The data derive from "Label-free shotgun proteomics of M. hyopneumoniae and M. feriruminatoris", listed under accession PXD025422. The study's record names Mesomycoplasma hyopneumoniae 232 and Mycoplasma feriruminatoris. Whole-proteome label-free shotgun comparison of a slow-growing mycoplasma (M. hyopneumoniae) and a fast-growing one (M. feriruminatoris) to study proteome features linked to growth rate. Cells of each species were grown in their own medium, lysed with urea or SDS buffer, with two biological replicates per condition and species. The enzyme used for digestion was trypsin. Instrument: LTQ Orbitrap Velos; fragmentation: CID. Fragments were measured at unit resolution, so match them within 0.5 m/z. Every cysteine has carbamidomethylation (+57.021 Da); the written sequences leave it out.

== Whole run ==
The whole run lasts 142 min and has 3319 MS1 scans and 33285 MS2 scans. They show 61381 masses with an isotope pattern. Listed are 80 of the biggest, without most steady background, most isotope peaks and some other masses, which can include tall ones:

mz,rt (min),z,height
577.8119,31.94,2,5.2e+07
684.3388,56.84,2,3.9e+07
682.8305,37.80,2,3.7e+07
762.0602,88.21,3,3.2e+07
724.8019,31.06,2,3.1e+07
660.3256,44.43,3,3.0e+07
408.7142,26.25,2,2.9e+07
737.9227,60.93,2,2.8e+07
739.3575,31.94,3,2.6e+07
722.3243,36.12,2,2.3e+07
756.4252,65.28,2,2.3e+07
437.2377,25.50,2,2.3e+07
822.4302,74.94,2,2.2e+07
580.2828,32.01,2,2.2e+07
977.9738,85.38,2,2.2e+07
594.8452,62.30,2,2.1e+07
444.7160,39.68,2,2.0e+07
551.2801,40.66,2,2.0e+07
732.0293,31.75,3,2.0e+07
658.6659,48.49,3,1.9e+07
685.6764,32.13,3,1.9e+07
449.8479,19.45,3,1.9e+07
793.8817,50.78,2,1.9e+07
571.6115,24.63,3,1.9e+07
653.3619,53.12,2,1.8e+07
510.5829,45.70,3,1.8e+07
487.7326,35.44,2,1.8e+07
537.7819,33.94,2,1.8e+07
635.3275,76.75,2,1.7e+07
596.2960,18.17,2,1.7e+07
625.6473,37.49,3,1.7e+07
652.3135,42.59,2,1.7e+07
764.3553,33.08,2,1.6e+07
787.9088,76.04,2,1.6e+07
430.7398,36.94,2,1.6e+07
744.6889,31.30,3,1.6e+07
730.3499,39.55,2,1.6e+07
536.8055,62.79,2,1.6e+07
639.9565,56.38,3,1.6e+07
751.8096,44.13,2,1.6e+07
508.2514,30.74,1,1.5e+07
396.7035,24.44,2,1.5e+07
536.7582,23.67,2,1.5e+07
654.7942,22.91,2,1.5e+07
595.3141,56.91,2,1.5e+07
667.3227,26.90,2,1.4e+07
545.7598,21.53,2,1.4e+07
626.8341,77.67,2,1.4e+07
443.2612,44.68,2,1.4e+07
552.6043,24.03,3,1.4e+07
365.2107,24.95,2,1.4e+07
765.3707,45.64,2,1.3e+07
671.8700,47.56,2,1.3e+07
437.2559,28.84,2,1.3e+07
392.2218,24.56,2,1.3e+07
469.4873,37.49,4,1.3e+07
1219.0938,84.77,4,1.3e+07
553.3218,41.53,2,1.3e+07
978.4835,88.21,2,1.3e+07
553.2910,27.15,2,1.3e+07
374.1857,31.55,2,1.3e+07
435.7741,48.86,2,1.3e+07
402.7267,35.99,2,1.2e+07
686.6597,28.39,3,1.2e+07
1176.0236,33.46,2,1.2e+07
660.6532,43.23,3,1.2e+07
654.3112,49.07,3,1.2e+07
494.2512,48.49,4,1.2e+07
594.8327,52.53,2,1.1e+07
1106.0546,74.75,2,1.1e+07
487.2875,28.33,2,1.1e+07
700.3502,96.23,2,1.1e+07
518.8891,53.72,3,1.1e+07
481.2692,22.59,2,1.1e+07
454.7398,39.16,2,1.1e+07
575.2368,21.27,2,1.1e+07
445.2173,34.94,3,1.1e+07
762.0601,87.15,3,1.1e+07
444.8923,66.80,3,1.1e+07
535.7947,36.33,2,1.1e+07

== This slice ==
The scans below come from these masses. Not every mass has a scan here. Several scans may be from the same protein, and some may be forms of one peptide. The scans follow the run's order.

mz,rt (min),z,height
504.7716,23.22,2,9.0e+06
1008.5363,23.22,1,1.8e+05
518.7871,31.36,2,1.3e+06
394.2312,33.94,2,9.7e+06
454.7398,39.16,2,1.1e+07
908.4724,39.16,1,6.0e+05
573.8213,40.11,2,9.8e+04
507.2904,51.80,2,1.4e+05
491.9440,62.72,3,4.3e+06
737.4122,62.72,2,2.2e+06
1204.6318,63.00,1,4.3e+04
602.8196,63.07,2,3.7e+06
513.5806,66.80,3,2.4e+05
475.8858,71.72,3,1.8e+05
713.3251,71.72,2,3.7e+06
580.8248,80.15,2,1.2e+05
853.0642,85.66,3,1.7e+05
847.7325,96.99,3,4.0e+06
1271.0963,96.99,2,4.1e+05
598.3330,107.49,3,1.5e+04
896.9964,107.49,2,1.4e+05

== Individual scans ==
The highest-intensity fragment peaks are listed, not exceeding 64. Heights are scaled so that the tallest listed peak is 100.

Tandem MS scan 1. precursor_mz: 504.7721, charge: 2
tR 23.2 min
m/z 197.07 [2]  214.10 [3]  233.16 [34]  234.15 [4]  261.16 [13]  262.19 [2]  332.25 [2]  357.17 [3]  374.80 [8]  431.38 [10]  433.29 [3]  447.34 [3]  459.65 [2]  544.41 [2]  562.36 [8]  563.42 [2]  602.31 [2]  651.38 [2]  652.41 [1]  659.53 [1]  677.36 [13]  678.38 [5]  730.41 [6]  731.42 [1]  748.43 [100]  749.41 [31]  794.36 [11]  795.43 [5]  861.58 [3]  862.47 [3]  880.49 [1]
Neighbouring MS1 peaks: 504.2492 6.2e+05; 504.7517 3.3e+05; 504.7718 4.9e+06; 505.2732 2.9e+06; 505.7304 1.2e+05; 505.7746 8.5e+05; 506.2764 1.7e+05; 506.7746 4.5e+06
Fragment assignments: 433.29: y4, 562.36: y5, 748.43: y7, 374.80: y7++, 861.58: y8, 431.38: y8++, 261.16: b2, 447.34: b4, 862.47: b8, 730.41: y7-H2O, 233.16: a2, 677.36: y6 or b6, 563.42: y5 iso1, 749.41: y7 iso1
Plausible peptides:
  FIADETGKK (confidence 99%)
Protein: NADH oxidase (NOxase) (nox, Q601A3, Mesomycoplasma hyopneumoniae)

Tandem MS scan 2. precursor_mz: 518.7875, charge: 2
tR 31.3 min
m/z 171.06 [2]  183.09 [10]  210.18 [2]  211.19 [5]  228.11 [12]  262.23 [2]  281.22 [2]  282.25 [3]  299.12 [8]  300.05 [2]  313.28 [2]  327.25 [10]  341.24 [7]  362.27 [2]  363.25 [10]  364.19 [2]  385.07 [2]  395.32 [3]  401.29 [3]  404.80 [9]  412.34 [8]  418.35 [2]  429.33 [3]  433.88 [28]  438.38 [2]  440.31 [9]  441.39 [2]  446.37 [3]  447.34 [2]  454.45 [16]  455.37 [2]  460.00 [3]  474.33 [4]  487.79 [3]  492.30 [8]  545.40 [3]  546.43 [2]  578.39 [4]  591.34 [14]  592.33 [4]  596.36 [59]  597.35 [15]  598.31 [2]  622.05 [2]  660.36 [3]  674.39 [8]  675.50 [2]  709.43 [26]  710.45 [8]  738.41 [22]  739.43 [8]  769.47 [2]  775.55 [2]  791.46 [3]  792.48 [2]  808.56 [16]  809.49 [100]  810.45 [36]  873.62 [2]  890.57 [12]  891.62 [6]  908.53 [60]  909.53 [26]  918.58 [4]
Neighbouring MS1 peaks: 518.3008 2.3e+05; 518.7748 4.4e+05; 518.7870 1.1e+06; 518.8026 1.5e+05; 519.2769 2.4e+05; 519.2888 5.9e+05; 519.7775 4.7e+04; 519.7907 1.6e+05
Fragment assignments: 262.23: y2, 363.25: y3, 492.30: y4, 591.34: y5, 738.41: y6, 809.49: y7, 908.53: y8, 228.11: b2, 299.12: b3, 446.37: b4, 545.40: b5, 674.39: b6, 775.55: b7, 890.57: b8, 474.33: y4-H2O, 791.46: y7-H2O, 210.18: b2-H2O, 211.19: b2-NH3, 281.22: b3-H2O, 282.25: b3-NH3, 429.33: b4-NH3, 418.35: a4, 364.19: y3 iso1, 592.33: y5 iso1, 675.50: b6 iso1, 739.43: y6 iso1, 810.45: y7 iso1, 891.62: b8 iso1, 909.53: y8 iso1
Plausible peptides:
  KVAFVETDK (confidence 99%)
Protein: NADH oxidase (NOxase) (nox, Q601A3, Mesomycoplasma hyopneumoniae)

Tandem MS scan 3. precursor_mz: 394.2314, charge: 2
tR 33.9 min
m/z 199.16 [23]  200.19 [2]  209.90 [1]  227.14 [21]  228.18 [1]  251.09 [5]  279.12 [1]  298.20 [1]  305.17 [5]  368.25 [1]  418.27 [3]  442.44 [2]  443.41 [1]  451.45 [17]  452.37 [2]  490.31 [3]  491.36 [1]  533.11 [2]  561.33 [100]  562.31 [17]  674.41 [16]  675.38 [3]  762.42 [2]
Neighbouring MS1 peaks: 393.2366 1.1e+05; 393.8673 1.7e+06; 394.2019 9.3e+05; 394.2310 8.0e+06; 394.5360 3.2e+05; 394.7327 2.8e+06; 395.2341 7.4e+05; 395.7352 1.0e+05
Fragment assignments: 490.31: y4, 561.33: y5, 674.41: y6, 227.14: b2, 298.20: b3, 199.16: a2, 491.36: y4 iso1, 562.31: y5 iso1, 675.38: y6 iso1
Plausible peptides:
  ILADVEK (confidence 70%)
Protein: NADH oxidase (NOxase) (nox, Q601A3, Mesomycoplasma hyopneumoniae), if the peptide is right

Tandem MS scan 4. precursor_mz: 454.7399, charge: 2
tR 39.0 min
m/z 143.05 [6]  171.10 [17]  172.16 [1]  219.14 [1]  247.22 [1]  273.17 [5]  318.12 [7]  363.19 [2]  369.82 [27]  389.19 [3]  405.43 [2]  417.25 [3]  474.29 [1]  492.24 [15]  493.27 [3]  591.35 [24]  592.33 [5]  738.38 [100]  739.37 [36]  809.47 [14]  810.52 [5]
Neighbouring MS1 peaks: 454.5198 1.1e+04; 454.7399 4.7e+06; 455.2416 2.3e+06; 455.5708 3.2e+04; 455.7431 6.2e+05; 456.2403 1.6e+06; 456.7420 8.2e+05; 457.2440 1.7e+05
Against scan 2, this peptide measures about 128.10 Da lighter. Recurring here: that scan's y3, y4, y5, y6 and y7. Moved by the same mass: that scan's b3 to 171.10 (b2 here), b4 to 318.12 (b3 here), b5 to 417.25 (b4 here).
Fragment assignments: 363.19: y3, 492.24: y4, 591.35: y5, 738.38: y6, 369.82: y6++, 809.47: y7, 171.10: b2, 318.12: b3, 417.25: b4, 474.29: y4-H2O, 143.05: a2, 389.19: a4, 493.27: y4 iso1, 592.33: y5 iso1, 739.37: y6 iso1, 810.52: y7 iso1
Plausible peptides:
  VAFVETDK (confidence 99%)
Protein: NADH oxidase (NOxase) (nox, Q601A3, Mesomycoplasma hyopneumoniae)

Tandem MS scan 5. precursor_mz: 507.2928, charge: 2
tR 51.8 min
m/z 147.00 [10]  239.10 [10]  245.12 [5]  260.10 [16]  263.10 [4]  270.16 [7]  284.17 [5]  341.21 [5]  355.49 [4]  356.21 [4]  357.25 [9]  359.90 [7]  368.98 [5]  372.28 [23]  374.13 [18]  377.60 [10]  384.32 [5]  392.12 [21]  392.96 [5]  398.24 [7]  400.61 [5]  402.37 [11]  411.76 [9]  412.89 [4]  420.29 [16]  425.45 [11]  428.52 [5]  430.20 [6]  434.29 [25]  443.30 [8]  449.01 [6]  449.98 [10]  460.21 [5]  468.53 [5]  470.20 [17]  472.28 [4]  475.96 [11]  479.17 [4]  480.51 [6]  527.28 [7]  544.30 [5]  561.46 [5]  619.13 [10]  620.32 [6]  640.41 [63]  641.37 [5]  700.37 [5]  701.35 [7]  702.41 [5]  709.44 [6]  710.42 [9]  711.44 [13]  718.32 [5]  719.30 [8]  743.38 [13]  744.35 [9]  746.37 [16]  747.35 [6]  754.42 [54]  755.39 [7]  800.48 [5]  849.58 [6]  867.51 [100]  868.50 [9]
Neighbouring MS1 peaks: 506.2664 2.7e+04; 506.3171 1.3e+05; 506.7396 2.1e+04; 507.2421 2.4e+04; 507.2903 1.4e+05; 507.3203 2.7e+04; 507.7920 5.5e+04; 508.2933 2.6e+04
Fragment assignments: 147.00: y1, 260.10: y2, 374.13: y3, 544.30: y5, 744.35: y7, 270.16: b2, 341.21: b3, 470.20: b4, 640.41: b6, 754.42: b7, 867.51: b8, 434.29: b8++, 356.21: y3-H2O, 641.37: b6 iso1, 755.39: b7 iso1, 868.50: b8 iso1
Plausible peptides:
  IRAEGINLQ (confidence 99%)
Protein: NADH oxidase (NOxase) (nox, Q601A3, Mesomycoplasma hyopneumoniae)

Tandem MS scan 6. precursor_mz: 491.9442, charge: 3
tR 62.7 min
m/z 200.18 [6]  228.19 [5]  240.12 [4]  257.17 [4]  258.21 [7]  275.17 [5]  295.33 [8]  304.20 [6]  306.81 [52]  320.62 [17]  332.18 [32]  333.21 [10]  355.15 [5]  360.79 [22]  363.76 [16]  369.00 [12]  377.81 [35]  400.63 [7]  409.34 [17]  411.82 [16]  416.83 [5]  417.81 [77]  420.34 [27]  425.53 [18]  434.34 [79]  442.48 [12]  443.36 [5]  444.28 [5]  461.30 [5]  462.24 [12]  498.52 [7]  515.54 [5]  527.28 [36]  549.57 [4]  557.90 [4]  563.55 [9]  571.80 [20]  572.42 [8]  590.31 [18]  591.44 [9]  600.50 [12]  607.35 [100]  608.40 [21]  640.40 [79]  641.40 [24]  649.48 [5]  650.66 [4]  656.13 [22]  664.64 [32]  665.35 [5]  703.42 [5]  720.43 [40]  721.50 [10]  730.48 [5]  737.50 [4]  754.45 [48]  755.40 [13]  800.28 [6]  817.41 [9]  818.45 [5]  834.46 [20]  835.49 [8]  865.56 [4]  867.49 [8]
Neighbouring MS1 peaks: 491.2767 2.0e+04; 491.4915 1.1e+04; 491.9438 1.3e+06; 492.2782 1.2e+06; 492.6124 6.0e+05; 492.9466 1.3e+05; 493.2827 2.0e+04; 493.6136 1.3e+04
Relative to scan 5, this peptide measures about 460.24 Da heavier. Shared peaks include scan 5's b6, b7, b8 and b8++. Moved by the same mass: that scan's y1 to 607.35 (y5 here), y2 to 720.43 (y6 here), y3 to 834.46 (y7 here).
Fragment assignments: 275.17: y2, 332.18: y3, 240.12: y4++, 607.35: y5, 304.20: y5++, 720.43: y6, 360.79: y6++, 834.46: y7, 417.81: y7++, 527.28: b5, 640.40: b6, 320.62: b6++, 754.45: b7, 377.81: b7++, 867.49: b8, 434.34: b8++, 498.52: b9++, 571.80: b10++, 600.50: b11++, 664.64: b12++, 257.17: y2-H2O, 258.21: y2-NH3, 461.30: y4-H2O, 462.24: y4-NH3, 590.31: y5-NH3, 703.42: y6-NH3, 817.41: y7-NH3, 591.44: y5-NH3 iso1, 608.40: y5 iso1, 641.40: b6 iso1, 721.50: y6 iso1, 755.40: b7 iso1, 818.45: y7-NH3 iso1, 835.49: y7 iso1
Plausible peptides:
  IRAEGINLQFGQK (confidence 99%)
Protein: NADH oxidase (NOxase) (nox, Q601A3, Mesomycoplasma hyopneumoniae)

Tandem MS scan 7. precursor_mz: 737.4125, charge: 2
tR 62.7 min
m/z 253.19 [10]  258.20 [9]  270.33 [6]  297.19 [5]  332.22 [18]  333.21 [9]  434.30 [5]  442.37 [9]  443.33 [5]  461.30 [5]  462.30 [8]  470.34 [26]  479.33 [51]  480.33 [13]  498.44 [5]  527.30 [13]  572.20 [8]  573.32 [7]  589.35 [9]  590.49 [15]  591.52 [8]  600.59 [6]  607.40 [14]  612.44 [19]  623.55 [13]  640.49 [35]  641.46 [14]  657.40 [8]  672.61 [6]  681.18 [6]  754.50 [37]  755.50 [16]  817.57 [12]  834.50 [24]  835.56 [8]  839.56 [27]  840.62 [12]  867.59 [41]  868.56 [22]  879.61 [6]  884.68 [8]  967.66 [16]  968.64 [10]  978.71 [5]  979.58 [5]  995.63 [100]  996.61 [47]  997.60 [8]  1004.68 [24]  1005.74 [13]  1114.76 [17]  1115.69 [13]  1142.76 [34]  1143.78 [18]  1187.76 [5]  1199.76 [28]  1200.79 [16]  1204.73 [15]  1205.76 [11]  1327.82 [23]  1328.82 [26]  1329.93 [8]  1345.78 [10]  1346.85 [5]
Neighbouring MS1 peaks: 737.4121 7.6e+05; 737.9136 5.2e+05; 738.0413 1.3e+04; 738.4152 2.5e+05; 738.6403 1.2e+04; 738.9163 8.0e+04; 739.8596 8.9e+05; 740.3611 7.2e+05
Same neutral mass as scan 6, at another charge and at about the same time. The peaks in common include scan 6's b7, b8, b8++, b9++, b11++, y3, y5 and y7.
Fragment assignments: 332.22: y3, 479.33: y4, 607.40: y5, 834.50: y7, 1004.68: y9, 1204.73: y11, 681.18: y12++, 270.33: b2, 470.34: b4, 527.30: b5, 640.49: b6, 754.50: b7, 867.59: b8, 434.30: b8++, 995.63: b9, 498.44: b9++, 1142.76: b10, 1199.76: b11, 600.59: b11++, 1327.82: b12, 258.20: y2-NH3, 461.30: y4-H2O, 462.30: y4-NH3, 589.35: y5-H2O, 817.57: y7-NH3, 1187.76: y11-NH3, 253.19: b2-NH3, 978.71: b9-NH3, 442.37: a4, 612.44: a6, 839.56: a8, 967.66: a9, 1114.76: a10, 480.33: y4 iso1, 641.46: b6 iso1, 755.50: b7 iso1, 835.56: y7 iso1, 868.56: b8 iso1, 996.61: b9 iso1, 1005.74: y9 iso1, 1143.78: b10 iso1, 1200.79: b11 iso1, 1205.76: y11 iso1
Plausible peptides:
  IRAEGINLQFGQK (confidence 99%)
Protein: NADH oxidase (NOxase) (nox, Q601A3, Mesomycoplasma hyopneumoniae)

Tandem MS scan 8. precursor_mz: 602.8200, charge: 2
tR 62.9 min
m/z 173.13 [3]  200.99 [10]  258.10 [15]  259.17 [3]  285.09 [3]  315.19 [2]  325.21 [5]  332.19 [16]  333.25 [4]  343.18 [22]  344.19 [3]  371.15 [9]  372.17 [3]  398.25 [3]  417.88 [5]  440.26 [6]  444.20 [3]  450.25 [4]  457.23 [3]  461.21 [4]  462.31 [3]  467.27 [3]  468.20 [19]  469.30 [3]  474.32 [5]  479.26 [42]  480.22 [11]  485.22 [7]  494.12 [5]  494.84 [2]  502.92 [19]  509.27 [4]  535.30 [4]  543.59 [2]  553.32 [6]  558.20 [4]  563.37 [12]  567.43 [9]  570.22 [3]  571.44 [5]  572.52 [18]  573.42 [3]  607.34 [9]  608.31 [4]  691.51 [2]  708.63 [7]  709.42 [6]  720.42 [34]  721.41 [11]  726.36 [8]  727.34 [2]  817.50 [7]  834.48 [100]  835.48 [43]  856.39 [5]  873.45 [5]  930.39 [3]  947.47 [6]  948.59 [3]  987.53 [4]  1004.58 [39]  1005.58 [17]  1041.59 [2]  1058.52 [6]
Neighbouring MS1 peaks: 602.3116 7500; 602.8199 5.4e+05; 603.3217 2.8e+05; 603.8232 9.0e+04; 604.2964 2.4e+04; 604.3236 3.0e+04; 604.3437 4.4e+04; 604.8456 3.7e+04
Compared with scan 7, the neutral mass is about 269.18 Da lighter. Recurring here: scan 7's y3, y4, y5, y7 and y9. Moved by the same mass: that scan's b4 to 200.99 (b2 here), b5 to 258.10 (b3 here), b6 to 371.15 (b4 here), b7 to 485.22 (b5 here), b9 to 726.36 (b7 here).
Fragment assignments: 332.19: y3, 479.26: y4, 607.34: y5, 720.42: y6, 834.48: y7, 947.47: y8, 474.32: y8++, 1004.58: y9, 502.92: y9++, 567.43: y10++, 200.99: b2, 258.10: b3, 371.15: b4, 485.22: b5, 726.36: b7, 873.45: b8, 930.39: b9, 1058.52: b10, 315.19: y3-NH3, 461.21: y4-H2O, 817.50: y7-NH3, 987.53: y9-NH3, 467.27: b5-H2O, 468.20: b5-NH3, 856.39: b8-NH3, 1041.59: b10-NH3, 173.13: a2, 343.18: a4, 457.23: a5, 372.17: b4 iso1, 469.30: b5-NH3 iso1, 480.22: y4 iso1, 608.31: y5 iso1, 721.41: y6 iso1, 727.34: b7 iso1, 835.48: y7 iso1, 948.59: y8 iso1, 1005.58: y9 iso1
Plausible peptides:
  AEGINLQFGQK (confidence 99%)
Protein: NADH oxidase (NOxase) (nox, Q601A3, Mesomycoplasma hyopneumoniae)

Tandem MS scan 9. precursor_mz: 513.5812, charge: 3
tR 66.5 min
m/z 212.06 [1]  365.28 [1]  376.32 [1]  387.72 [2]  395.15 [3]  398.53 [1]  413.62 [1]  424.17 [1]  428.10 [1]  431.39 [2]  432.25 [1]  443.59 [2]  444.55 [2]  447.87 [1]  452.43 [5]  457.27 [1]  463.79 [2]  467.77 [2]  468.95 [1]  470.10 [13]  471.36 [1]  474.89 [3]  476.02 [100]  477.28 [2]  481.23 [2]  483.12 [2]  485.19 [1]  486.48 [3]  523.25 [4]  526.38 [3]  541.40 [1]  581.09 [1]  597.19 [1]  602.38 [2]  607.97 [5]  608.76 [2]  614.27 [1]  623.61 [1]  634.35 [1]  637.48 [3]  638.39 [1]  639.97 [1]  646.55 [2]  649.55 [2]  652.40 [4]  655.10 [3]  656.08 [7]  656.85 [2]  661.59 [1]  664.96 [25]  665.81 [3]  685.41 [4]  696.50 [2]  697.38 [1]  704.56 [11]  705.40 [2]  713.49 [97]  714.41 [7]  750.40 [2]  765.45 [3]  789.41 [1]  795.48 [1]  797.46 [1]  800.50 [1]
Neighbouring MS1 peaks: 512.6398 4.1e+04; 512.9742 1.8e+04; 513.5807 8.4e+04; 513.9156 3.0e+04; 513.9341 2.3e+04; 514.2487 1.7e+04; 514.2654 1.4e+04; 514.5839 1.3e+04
Fragment assignments: 523.25: y4, 652.40: y5, 395.15: y6++, 526.38: y8++, 607.97: y9++, 664.96: y10++, 713.49: y11++, 476.02: y11+++, 750.40: b6, 704.56: y11-H2O++, 470.10: y11-H2O+++ or b4-H2O
Plausible peptides:
  IPNYFDHEFTQK (confidence 99%)
Protein: NADH oxidase (NOxase) (nox, Q601A3, Mesomycoplasma hyopneumoniae)

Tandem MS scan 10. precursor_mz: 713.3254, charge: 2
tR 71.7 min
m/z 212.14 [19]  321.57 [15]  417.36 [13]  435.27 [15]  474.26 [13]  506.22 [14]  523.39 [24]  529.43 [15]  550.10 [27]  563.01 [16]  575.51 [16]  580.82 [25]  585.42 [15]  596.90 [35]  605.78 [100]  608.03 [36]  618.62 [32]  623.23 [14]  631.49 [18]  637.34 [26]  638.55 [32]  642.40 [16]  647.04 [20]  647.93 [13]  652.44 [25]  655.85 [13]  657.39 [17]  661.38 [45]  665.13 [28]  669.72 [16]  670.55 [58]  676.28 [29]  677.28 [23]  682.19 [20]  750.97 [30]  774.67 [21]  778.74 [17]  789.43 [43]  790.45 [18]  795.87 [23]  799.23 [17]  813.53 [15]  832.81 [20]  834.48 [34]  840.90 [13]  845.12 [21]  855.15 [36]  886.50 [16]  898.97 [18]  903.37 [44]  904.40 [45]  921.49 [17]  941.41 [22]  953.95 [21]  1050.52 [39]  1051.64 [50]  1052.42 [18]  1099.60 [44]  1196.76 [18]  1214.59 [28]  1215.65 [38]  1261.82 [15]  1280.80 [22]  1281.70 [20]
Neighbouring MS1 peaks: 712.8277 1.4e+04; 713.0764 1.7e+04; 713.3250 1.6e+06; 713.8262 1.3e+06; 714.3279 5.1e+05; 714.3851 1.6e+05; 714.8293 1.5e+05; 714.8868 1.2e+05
Relative to scan 9, the neutral mass is about 113.09 Da lighter. The peaks in common include scan 9's y4, y5, y9++ and y10++. Shifted by that mass: that scan's b6 to 637.34 (b5 here).
Fragment assignments: 523.39: y4, 652.44: y5, 789.43: y6, 904.40: y7, 1051.64: y8, 1214.59: y9, 608.03: y9++, 665.13: y10++, 212.14: b2, 637.34: b5, 903.37: b7, 1050.52: b8, 886.50: y7-H2O or b7-NH3, 790.45: y6 iso1
Plausible peptides:
  PNYFDHEFTQK (confidence 99%)
Protein: NADH oxidase (NOxase) (nox, Q601A3, Mesomycoplasma hyopneumoniae)

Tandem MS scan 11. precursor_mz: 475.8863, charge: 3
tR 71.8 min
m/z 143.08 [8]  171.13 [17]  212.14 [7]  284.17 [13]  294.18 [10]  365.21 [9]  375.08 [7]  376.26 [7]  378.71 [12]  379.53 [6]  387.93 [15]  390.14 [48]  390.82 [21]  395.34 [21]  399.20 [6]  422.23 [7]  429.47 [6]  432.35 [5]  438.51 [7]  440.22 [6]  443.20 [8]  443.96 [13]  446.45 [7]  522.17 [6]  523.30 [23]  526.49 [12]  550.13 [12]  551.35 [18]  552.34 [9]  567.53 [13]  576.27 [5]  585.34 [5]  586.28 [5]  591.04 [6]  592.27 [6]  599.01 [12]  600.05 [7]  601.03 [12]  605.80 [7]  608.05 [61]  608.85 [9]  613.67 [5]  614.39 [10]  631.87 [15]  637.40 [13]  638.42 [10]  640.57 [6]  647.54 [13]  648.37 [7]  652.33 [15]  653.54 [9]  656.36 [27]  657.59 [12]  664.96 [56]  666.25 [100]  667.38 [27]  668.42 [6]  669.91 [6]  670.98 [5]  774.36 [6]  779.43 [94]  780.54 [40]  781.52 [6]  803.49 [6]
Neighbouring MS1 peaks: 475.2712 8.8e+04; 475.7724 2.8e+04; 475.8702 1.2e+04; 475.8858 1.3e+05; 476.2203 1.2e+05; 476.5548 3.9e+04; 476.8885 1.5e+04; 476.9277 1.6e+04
The same neutral mass as scan 10, in a different charge state and at about the same time. Recurring here: scan 10's b2, b5, y4, y5, y9++ and y10++.
Fragment assignments: 376.26: y3, 523.30: y4, 652.33: y5, 395.34: y6++, 526.49: y8++, 608.05: y9++, 664.96: y10++, 212.14: b2, 375.08: b3, 522.17: b4, 637.40: b5, 774.36: b6, 387.93: b6++, 576.27: b9++, 378.71: b6-H2O++
Plausible peptides:
  PNYFDHEFTQK (confidence 99%)
Protein: NADH oxidase (NOxase) (nox, Q601A3, Mesomycoplasma hyopneumoniae)

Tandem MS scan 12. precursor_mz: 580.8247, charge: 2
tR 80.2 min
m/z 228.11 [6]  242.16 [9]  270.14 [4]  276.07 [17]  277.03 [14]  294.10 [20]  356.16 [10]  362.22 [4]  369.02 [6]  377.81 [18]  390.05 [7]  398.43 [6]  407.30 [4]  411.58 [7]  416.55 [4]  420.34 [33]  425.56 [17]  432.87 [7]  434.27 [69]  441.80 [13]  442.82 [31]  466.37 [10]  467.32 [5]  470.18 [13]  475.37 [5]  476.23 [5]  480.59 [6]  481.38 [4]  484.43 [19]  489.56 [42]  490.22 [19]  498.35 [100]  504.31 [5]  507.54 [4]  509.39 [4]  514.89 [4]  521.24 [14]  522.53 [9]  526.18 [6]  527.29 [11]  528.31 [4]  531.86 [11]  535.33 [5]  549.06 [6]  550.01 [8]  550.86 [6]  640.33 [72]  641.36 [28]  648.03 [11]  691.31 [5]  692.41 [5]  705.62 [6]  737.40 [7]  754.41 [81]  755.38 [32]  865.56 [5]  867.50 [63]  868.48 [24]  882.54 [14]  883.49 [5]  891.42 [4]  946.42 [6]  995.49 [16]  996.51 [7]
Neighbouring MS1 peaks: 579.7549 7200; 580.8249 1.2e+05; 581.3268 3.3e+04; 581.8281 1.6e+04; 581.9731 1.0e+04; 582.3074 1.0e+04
Relative to scan 5, the neutral mass is about 147.06 Da heavier. Shared peaks include scan 5's b2, b4, b6, b7, b8 and b8++. Shifted by that mass: scan 5's y1 to 294.10 (y2 here), y2 to 407.30 (y3 here), y3 to 521.24 (y4 here), y5 to 691.31 (y6 here), y7 to 891.42 (y8 here).
Fragment assignments: 294.10: y2, 407.30: y3, 521.24: y4, 691.31: y6, 891.42: y8, 270.14: b2, 470.18: b4, 527.29: b5, 640.33: b6, 754.41: b7, 377.81: b7++, 867.50: b8, 434.27: b8++, 995.49: b9, 498.35: b9++, 276.07: y2-H2O, 504.31: y4-NH3, 509.39: b5-H2O, 737.40: b7-NH3, 242.16: a2, 528.31: b5 iso1, 641.36: b6 iso1, 755.38: b7 iso1, 868.48: b8 iso1, 996.51: b9 iso1
Plausible peptides:
  IRAEGINLQF (confidence 99%)
Protein: NADH oxidase (NOxase) (nox, Q601A3, Mesomycoplasma hyopneumoniae)

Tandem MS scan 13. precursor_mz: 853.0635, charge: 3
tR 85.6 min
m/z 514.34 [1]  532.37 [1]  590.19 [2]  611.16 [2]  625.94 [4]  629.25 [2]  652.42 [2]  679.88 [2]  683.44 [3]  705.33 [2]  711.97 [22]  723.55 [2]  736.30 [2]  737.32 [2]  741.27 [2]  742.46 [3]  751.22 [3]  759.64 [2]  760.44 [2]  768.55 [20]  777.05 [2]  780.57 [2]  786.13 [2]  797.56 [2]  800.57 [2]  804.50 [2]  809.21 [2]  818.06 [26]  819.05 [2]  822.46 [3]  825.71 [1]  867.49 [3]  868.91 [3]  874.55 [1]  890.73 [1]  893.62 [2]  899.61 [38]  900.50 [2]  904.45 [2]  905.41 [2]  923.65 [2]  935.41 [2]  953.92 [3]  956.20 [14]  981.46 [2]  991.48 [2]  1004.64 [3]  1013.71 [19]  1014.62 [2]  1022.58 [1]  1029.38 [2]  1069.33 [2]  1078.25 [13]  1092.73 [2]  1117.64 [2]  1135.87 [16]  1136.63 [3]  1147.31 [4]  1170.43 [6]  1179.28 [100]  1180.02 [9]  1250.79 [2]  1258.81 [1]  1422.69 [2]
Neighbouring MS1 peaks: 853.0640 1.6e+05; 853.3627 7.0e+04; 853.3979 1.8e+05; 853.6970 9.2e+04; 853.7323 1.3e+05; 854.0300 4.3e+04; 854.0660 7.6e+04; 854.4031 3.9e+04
Fragment assignments: 590.19: y5, 625.94: y11++, 683.44: y12++, 711.97: y13++, 768.55: y14++, 818.06: y15++, 899.61: y16++, 956.20: y17++, 1013.71: y18++, 1078.25: y19++, 1135.87: y20++, 1179.28: y21++, 629.25: b6-H2O, 742.46: b7-H2O, 905.41: b8-H2O
Plausible peptides:
  SLSDEDLYVIGDSAAM[+15.9949]FHNVTEK (confidence 99%)
Protein: NADH oxidase (NOxase) (nox, Q601A3, Mesomycoplasma hyopneumoniae)

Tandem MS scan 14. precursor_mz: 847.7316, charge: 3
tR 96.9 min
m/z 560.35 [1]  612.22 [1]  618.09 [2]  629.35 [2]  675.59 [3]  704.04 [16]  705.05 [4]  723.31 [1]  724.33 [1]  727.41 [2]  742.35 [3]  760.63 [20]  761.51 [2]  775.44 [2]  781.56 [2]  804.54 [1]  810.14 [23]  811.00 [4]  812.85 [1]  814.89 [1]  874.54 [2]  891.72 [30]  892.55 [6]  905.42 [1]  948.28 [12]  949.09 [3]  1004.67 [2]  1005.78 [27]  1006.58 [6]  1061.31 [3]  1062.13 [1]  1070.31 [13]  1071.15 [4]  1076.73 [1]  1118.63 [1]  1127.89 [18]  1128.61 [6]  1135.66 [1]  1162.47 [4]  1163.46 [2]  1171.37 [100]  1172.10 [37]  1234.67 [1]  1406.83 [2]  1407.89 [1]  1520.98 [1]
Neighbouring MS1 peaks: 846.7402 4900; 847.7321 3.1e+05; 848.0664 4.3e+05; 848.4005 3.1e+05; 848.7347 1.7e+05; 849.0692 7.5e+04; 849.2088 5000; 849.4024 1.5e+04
Compared with scan 13, the neutral mass is about 16.00 Da lighter. Shifted by that mass, divided by the ion's charge: scan 13's y11++ to 618.09, y12++ to 675.59, y13++ to 704.04, y14++ to 760.63, y15++ to 810.14.
Fragment assignments: 727.41: y6, 618.09: y11++, 675.59: y12++, 704.04: y13++, 760.63: y14++, 810.14: y15++, 891.72: y16++, 948.28: y17++, 1005.78: y18++, 1070.31: y19++, 1127.89: y20++, 1171.37: y21++, 629.35: b6-H2O, 742.35: b7-H2O
Plausible peptides:
  SLSDEDLYVIGDSAAMFHNVTEK (confidence 99%)
Protein: NADH oxidase (NOxase) (nox, Q601A3, Mesomycoplasma hyopneumoniae)

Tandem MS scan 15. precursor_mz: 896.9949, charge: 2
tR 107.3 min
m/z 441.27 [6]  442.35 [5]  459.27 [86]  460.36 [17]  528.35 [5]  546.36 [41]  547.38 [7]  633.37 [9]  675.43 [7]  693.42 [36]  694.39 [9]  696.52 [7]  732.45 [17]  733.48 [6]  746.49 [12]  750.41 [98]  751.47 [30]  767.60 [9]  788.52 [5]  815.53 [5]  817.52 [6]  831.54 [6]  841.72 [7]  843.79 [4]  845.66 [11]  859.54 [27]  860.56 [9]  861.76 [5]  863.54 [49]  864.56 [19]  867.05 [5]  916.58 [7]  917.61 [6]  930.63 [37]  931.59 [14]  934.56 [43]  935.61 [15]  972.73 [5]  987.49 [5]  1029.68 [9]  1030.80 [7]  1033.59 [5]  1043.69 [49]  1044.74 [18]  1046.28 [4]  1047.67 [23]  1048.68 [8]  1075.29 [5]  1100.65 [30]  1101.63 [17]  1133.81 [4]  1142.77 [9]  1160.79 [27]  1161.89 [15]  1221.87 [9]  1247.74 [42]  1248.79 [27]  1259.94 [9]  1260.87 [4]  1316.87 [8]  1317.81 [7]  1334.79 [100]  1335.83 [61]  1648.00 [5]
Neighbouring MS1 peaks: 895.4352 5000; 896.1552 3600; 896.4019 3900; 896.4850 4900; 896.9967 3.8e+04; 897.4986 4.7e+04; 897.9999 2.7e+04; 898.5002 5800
Fragment assignments: 459.27: y4, 546.36: y5, 693.42: y6, 750.41: y7, 863.54: y8, 934.56: y9, 1047.67: y10, 1160.79: y11, 1259.94: y12, 815.53: y16++, 633.37: b6, 746.49: b7, 859.54: b8, 930.63: b9, 1043.69: b10, 1100.65: b11, 1247.74: b12, 1334.79: b13, 441.27: y4-H2O, 528.35: y5-H2O, 675.43: y6-H2O, 732.45: y7-H2O, 916.58: y9-H2O, 1029.68: y10-H2O, 1142.77: y11-H2O, 1316.87: b13-H2O, 831.54: a8, 460.36: y4 iso1, 547.38: y5 iso1, 694.39: y6 iso1, 751.47: y7 iso1, 860.56: b8 iso1, 864.56: y8 iso1, 931.59: b9 iso1, 935.61: y9 iso1, 1030.80: y10-H2O iso1, 1044.74: b10 iso1, 1048.68: y10 iso1, 1101.63: b11 iso1, 1161.89: y11 iso1, 1248.79: b12 iso1, 1260.87: y12 iso1, 1335.83: b13 iso1
Plausible peptides:
  YAADLVILAIGFSPNTK (confidence 99%)
Protein: NADH oxidase (NOxase) (nox, Q601A3, Mesomycoplasma hyopneumoniae)

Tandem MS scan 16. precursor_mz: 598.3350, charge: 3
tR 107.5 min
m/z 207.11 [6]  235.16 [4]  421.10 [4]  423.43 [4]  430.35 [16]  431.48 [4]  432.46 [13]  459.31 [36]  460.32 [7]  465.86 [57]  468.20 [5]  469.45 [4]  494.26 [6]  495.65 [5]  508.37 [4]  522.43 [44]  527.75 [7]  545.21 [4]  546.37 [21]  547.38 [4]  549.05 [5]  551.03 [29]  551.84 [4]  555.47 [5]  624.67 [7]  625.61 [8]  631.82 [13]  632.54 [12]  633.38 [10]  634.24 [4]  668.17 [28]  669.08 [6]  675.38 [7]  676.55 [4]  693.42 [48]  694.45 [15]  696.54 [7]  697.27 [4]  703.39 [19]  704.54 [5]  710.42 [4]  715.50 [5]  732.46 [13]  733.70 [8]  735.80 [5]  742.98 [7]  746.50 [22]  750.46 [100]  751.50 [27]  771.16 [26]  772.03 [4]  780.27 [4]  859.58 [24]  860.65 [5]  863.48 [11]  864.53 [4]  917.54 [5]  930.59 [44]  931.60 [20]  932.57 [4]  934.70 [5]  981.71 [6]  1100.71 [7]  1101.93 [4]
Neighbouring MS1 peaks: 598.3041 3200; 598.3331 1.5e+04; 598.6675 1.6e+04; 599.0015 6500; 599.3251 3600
Same neutral mass as scan 15, at another charge and at about the same time. The peaks in common include that scan's b9, b11, y4, y5, y6, y7, y8 and y9.
Fragment assignments: 459.31: y4, 546.37: y5, 693.42: y6, 750.46: y7, 863.48: y8, 432.46: y8++, 934.70: y9, 235.16: b2, 746.50: b7, 859.58: b8, 430.35: b8++, 930.59: b9, 465.86: b9++, 522.43: b10++, 1100.71: b11, 551.03: b11++, 668.17: b13++, 675.38: y6-H2O, 732.46: y7-H2O, 917.54: y9-NH3, 771.16: y15-H2O++, 207.11: a2, 460.32: y4 iso1, 547.38: y5 iso1, 694.45: y6 iso1, 751.50: y7 iso1, 860.65: b8 iso1, 864.53: y8 iso1, 931.60: b9 iso1
Plausible peptides:
  YAADLVILAIGFSPNTK (confidence 99%)
Protein: NADH oxidase (NOxase) (nox, Q601A3, Mesomycoplasma hyopneumoniae)

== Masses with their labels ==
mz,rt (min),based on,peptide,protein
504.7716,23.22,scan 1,FIADETGKK,nox
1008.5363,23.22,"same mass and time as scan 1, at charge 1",FIADETGKK,nox
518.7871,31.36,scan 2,KVAFVETDK,nox
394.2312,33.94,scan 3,ILADVEK (uncertain),"nox, if the peptide is right"
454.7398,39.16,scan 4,VAFVETDK,nox
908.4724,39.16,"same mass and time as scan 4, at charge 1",VAFVETDK,nox
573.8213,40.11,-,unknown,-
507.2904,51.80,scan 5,IRAEGINLQ,nox
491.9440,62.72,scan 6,IRAEGINLQFGQK,nox
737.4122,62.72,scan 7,IRAEGINLQFGQK,nox
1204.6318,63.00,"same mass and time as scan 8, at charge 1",AEGINLQFGQK,nox
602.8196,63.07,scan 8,AEGINLQFGQK,nox
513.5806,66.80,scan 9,IPNYFDHEFTQK,nox
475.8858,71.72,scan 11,PNYFDHEFTQK,nox
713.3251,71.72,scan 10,PNYFDHEFTQK,nox
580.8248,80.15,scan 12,IRAEGINLQF,nox
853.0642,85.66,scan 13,SLSDEDLYVIGDSAAM[+15.9949]FHNVTEK,nox
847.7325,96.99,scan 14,SLSDEDLYVIGDSAAMFHNVTEK,nox
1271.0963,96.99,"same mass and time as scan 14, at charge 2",SLSDEDLYVIGDSAAMFHNVTEK,nox
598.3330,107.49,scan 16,YAADLVILAIGFSPNTK,nox
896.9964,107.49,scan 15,YAADLVILAIGFSPNTK,nox

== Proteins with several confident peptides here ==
- Scans 1, 2, 4, 5, 6, 7, 8, 9, 10, 11, 12, 13, 14, 15 and 16: 11 peptides of NADH oxidase (NOxase) (nox, Q601A3, Mesomycoplasma hyopneumoniae). These scans cover residues 185-196, 201-213, 217-233, 236-252 and 273-295 of its 460 residues. Scan 3 may belong here too.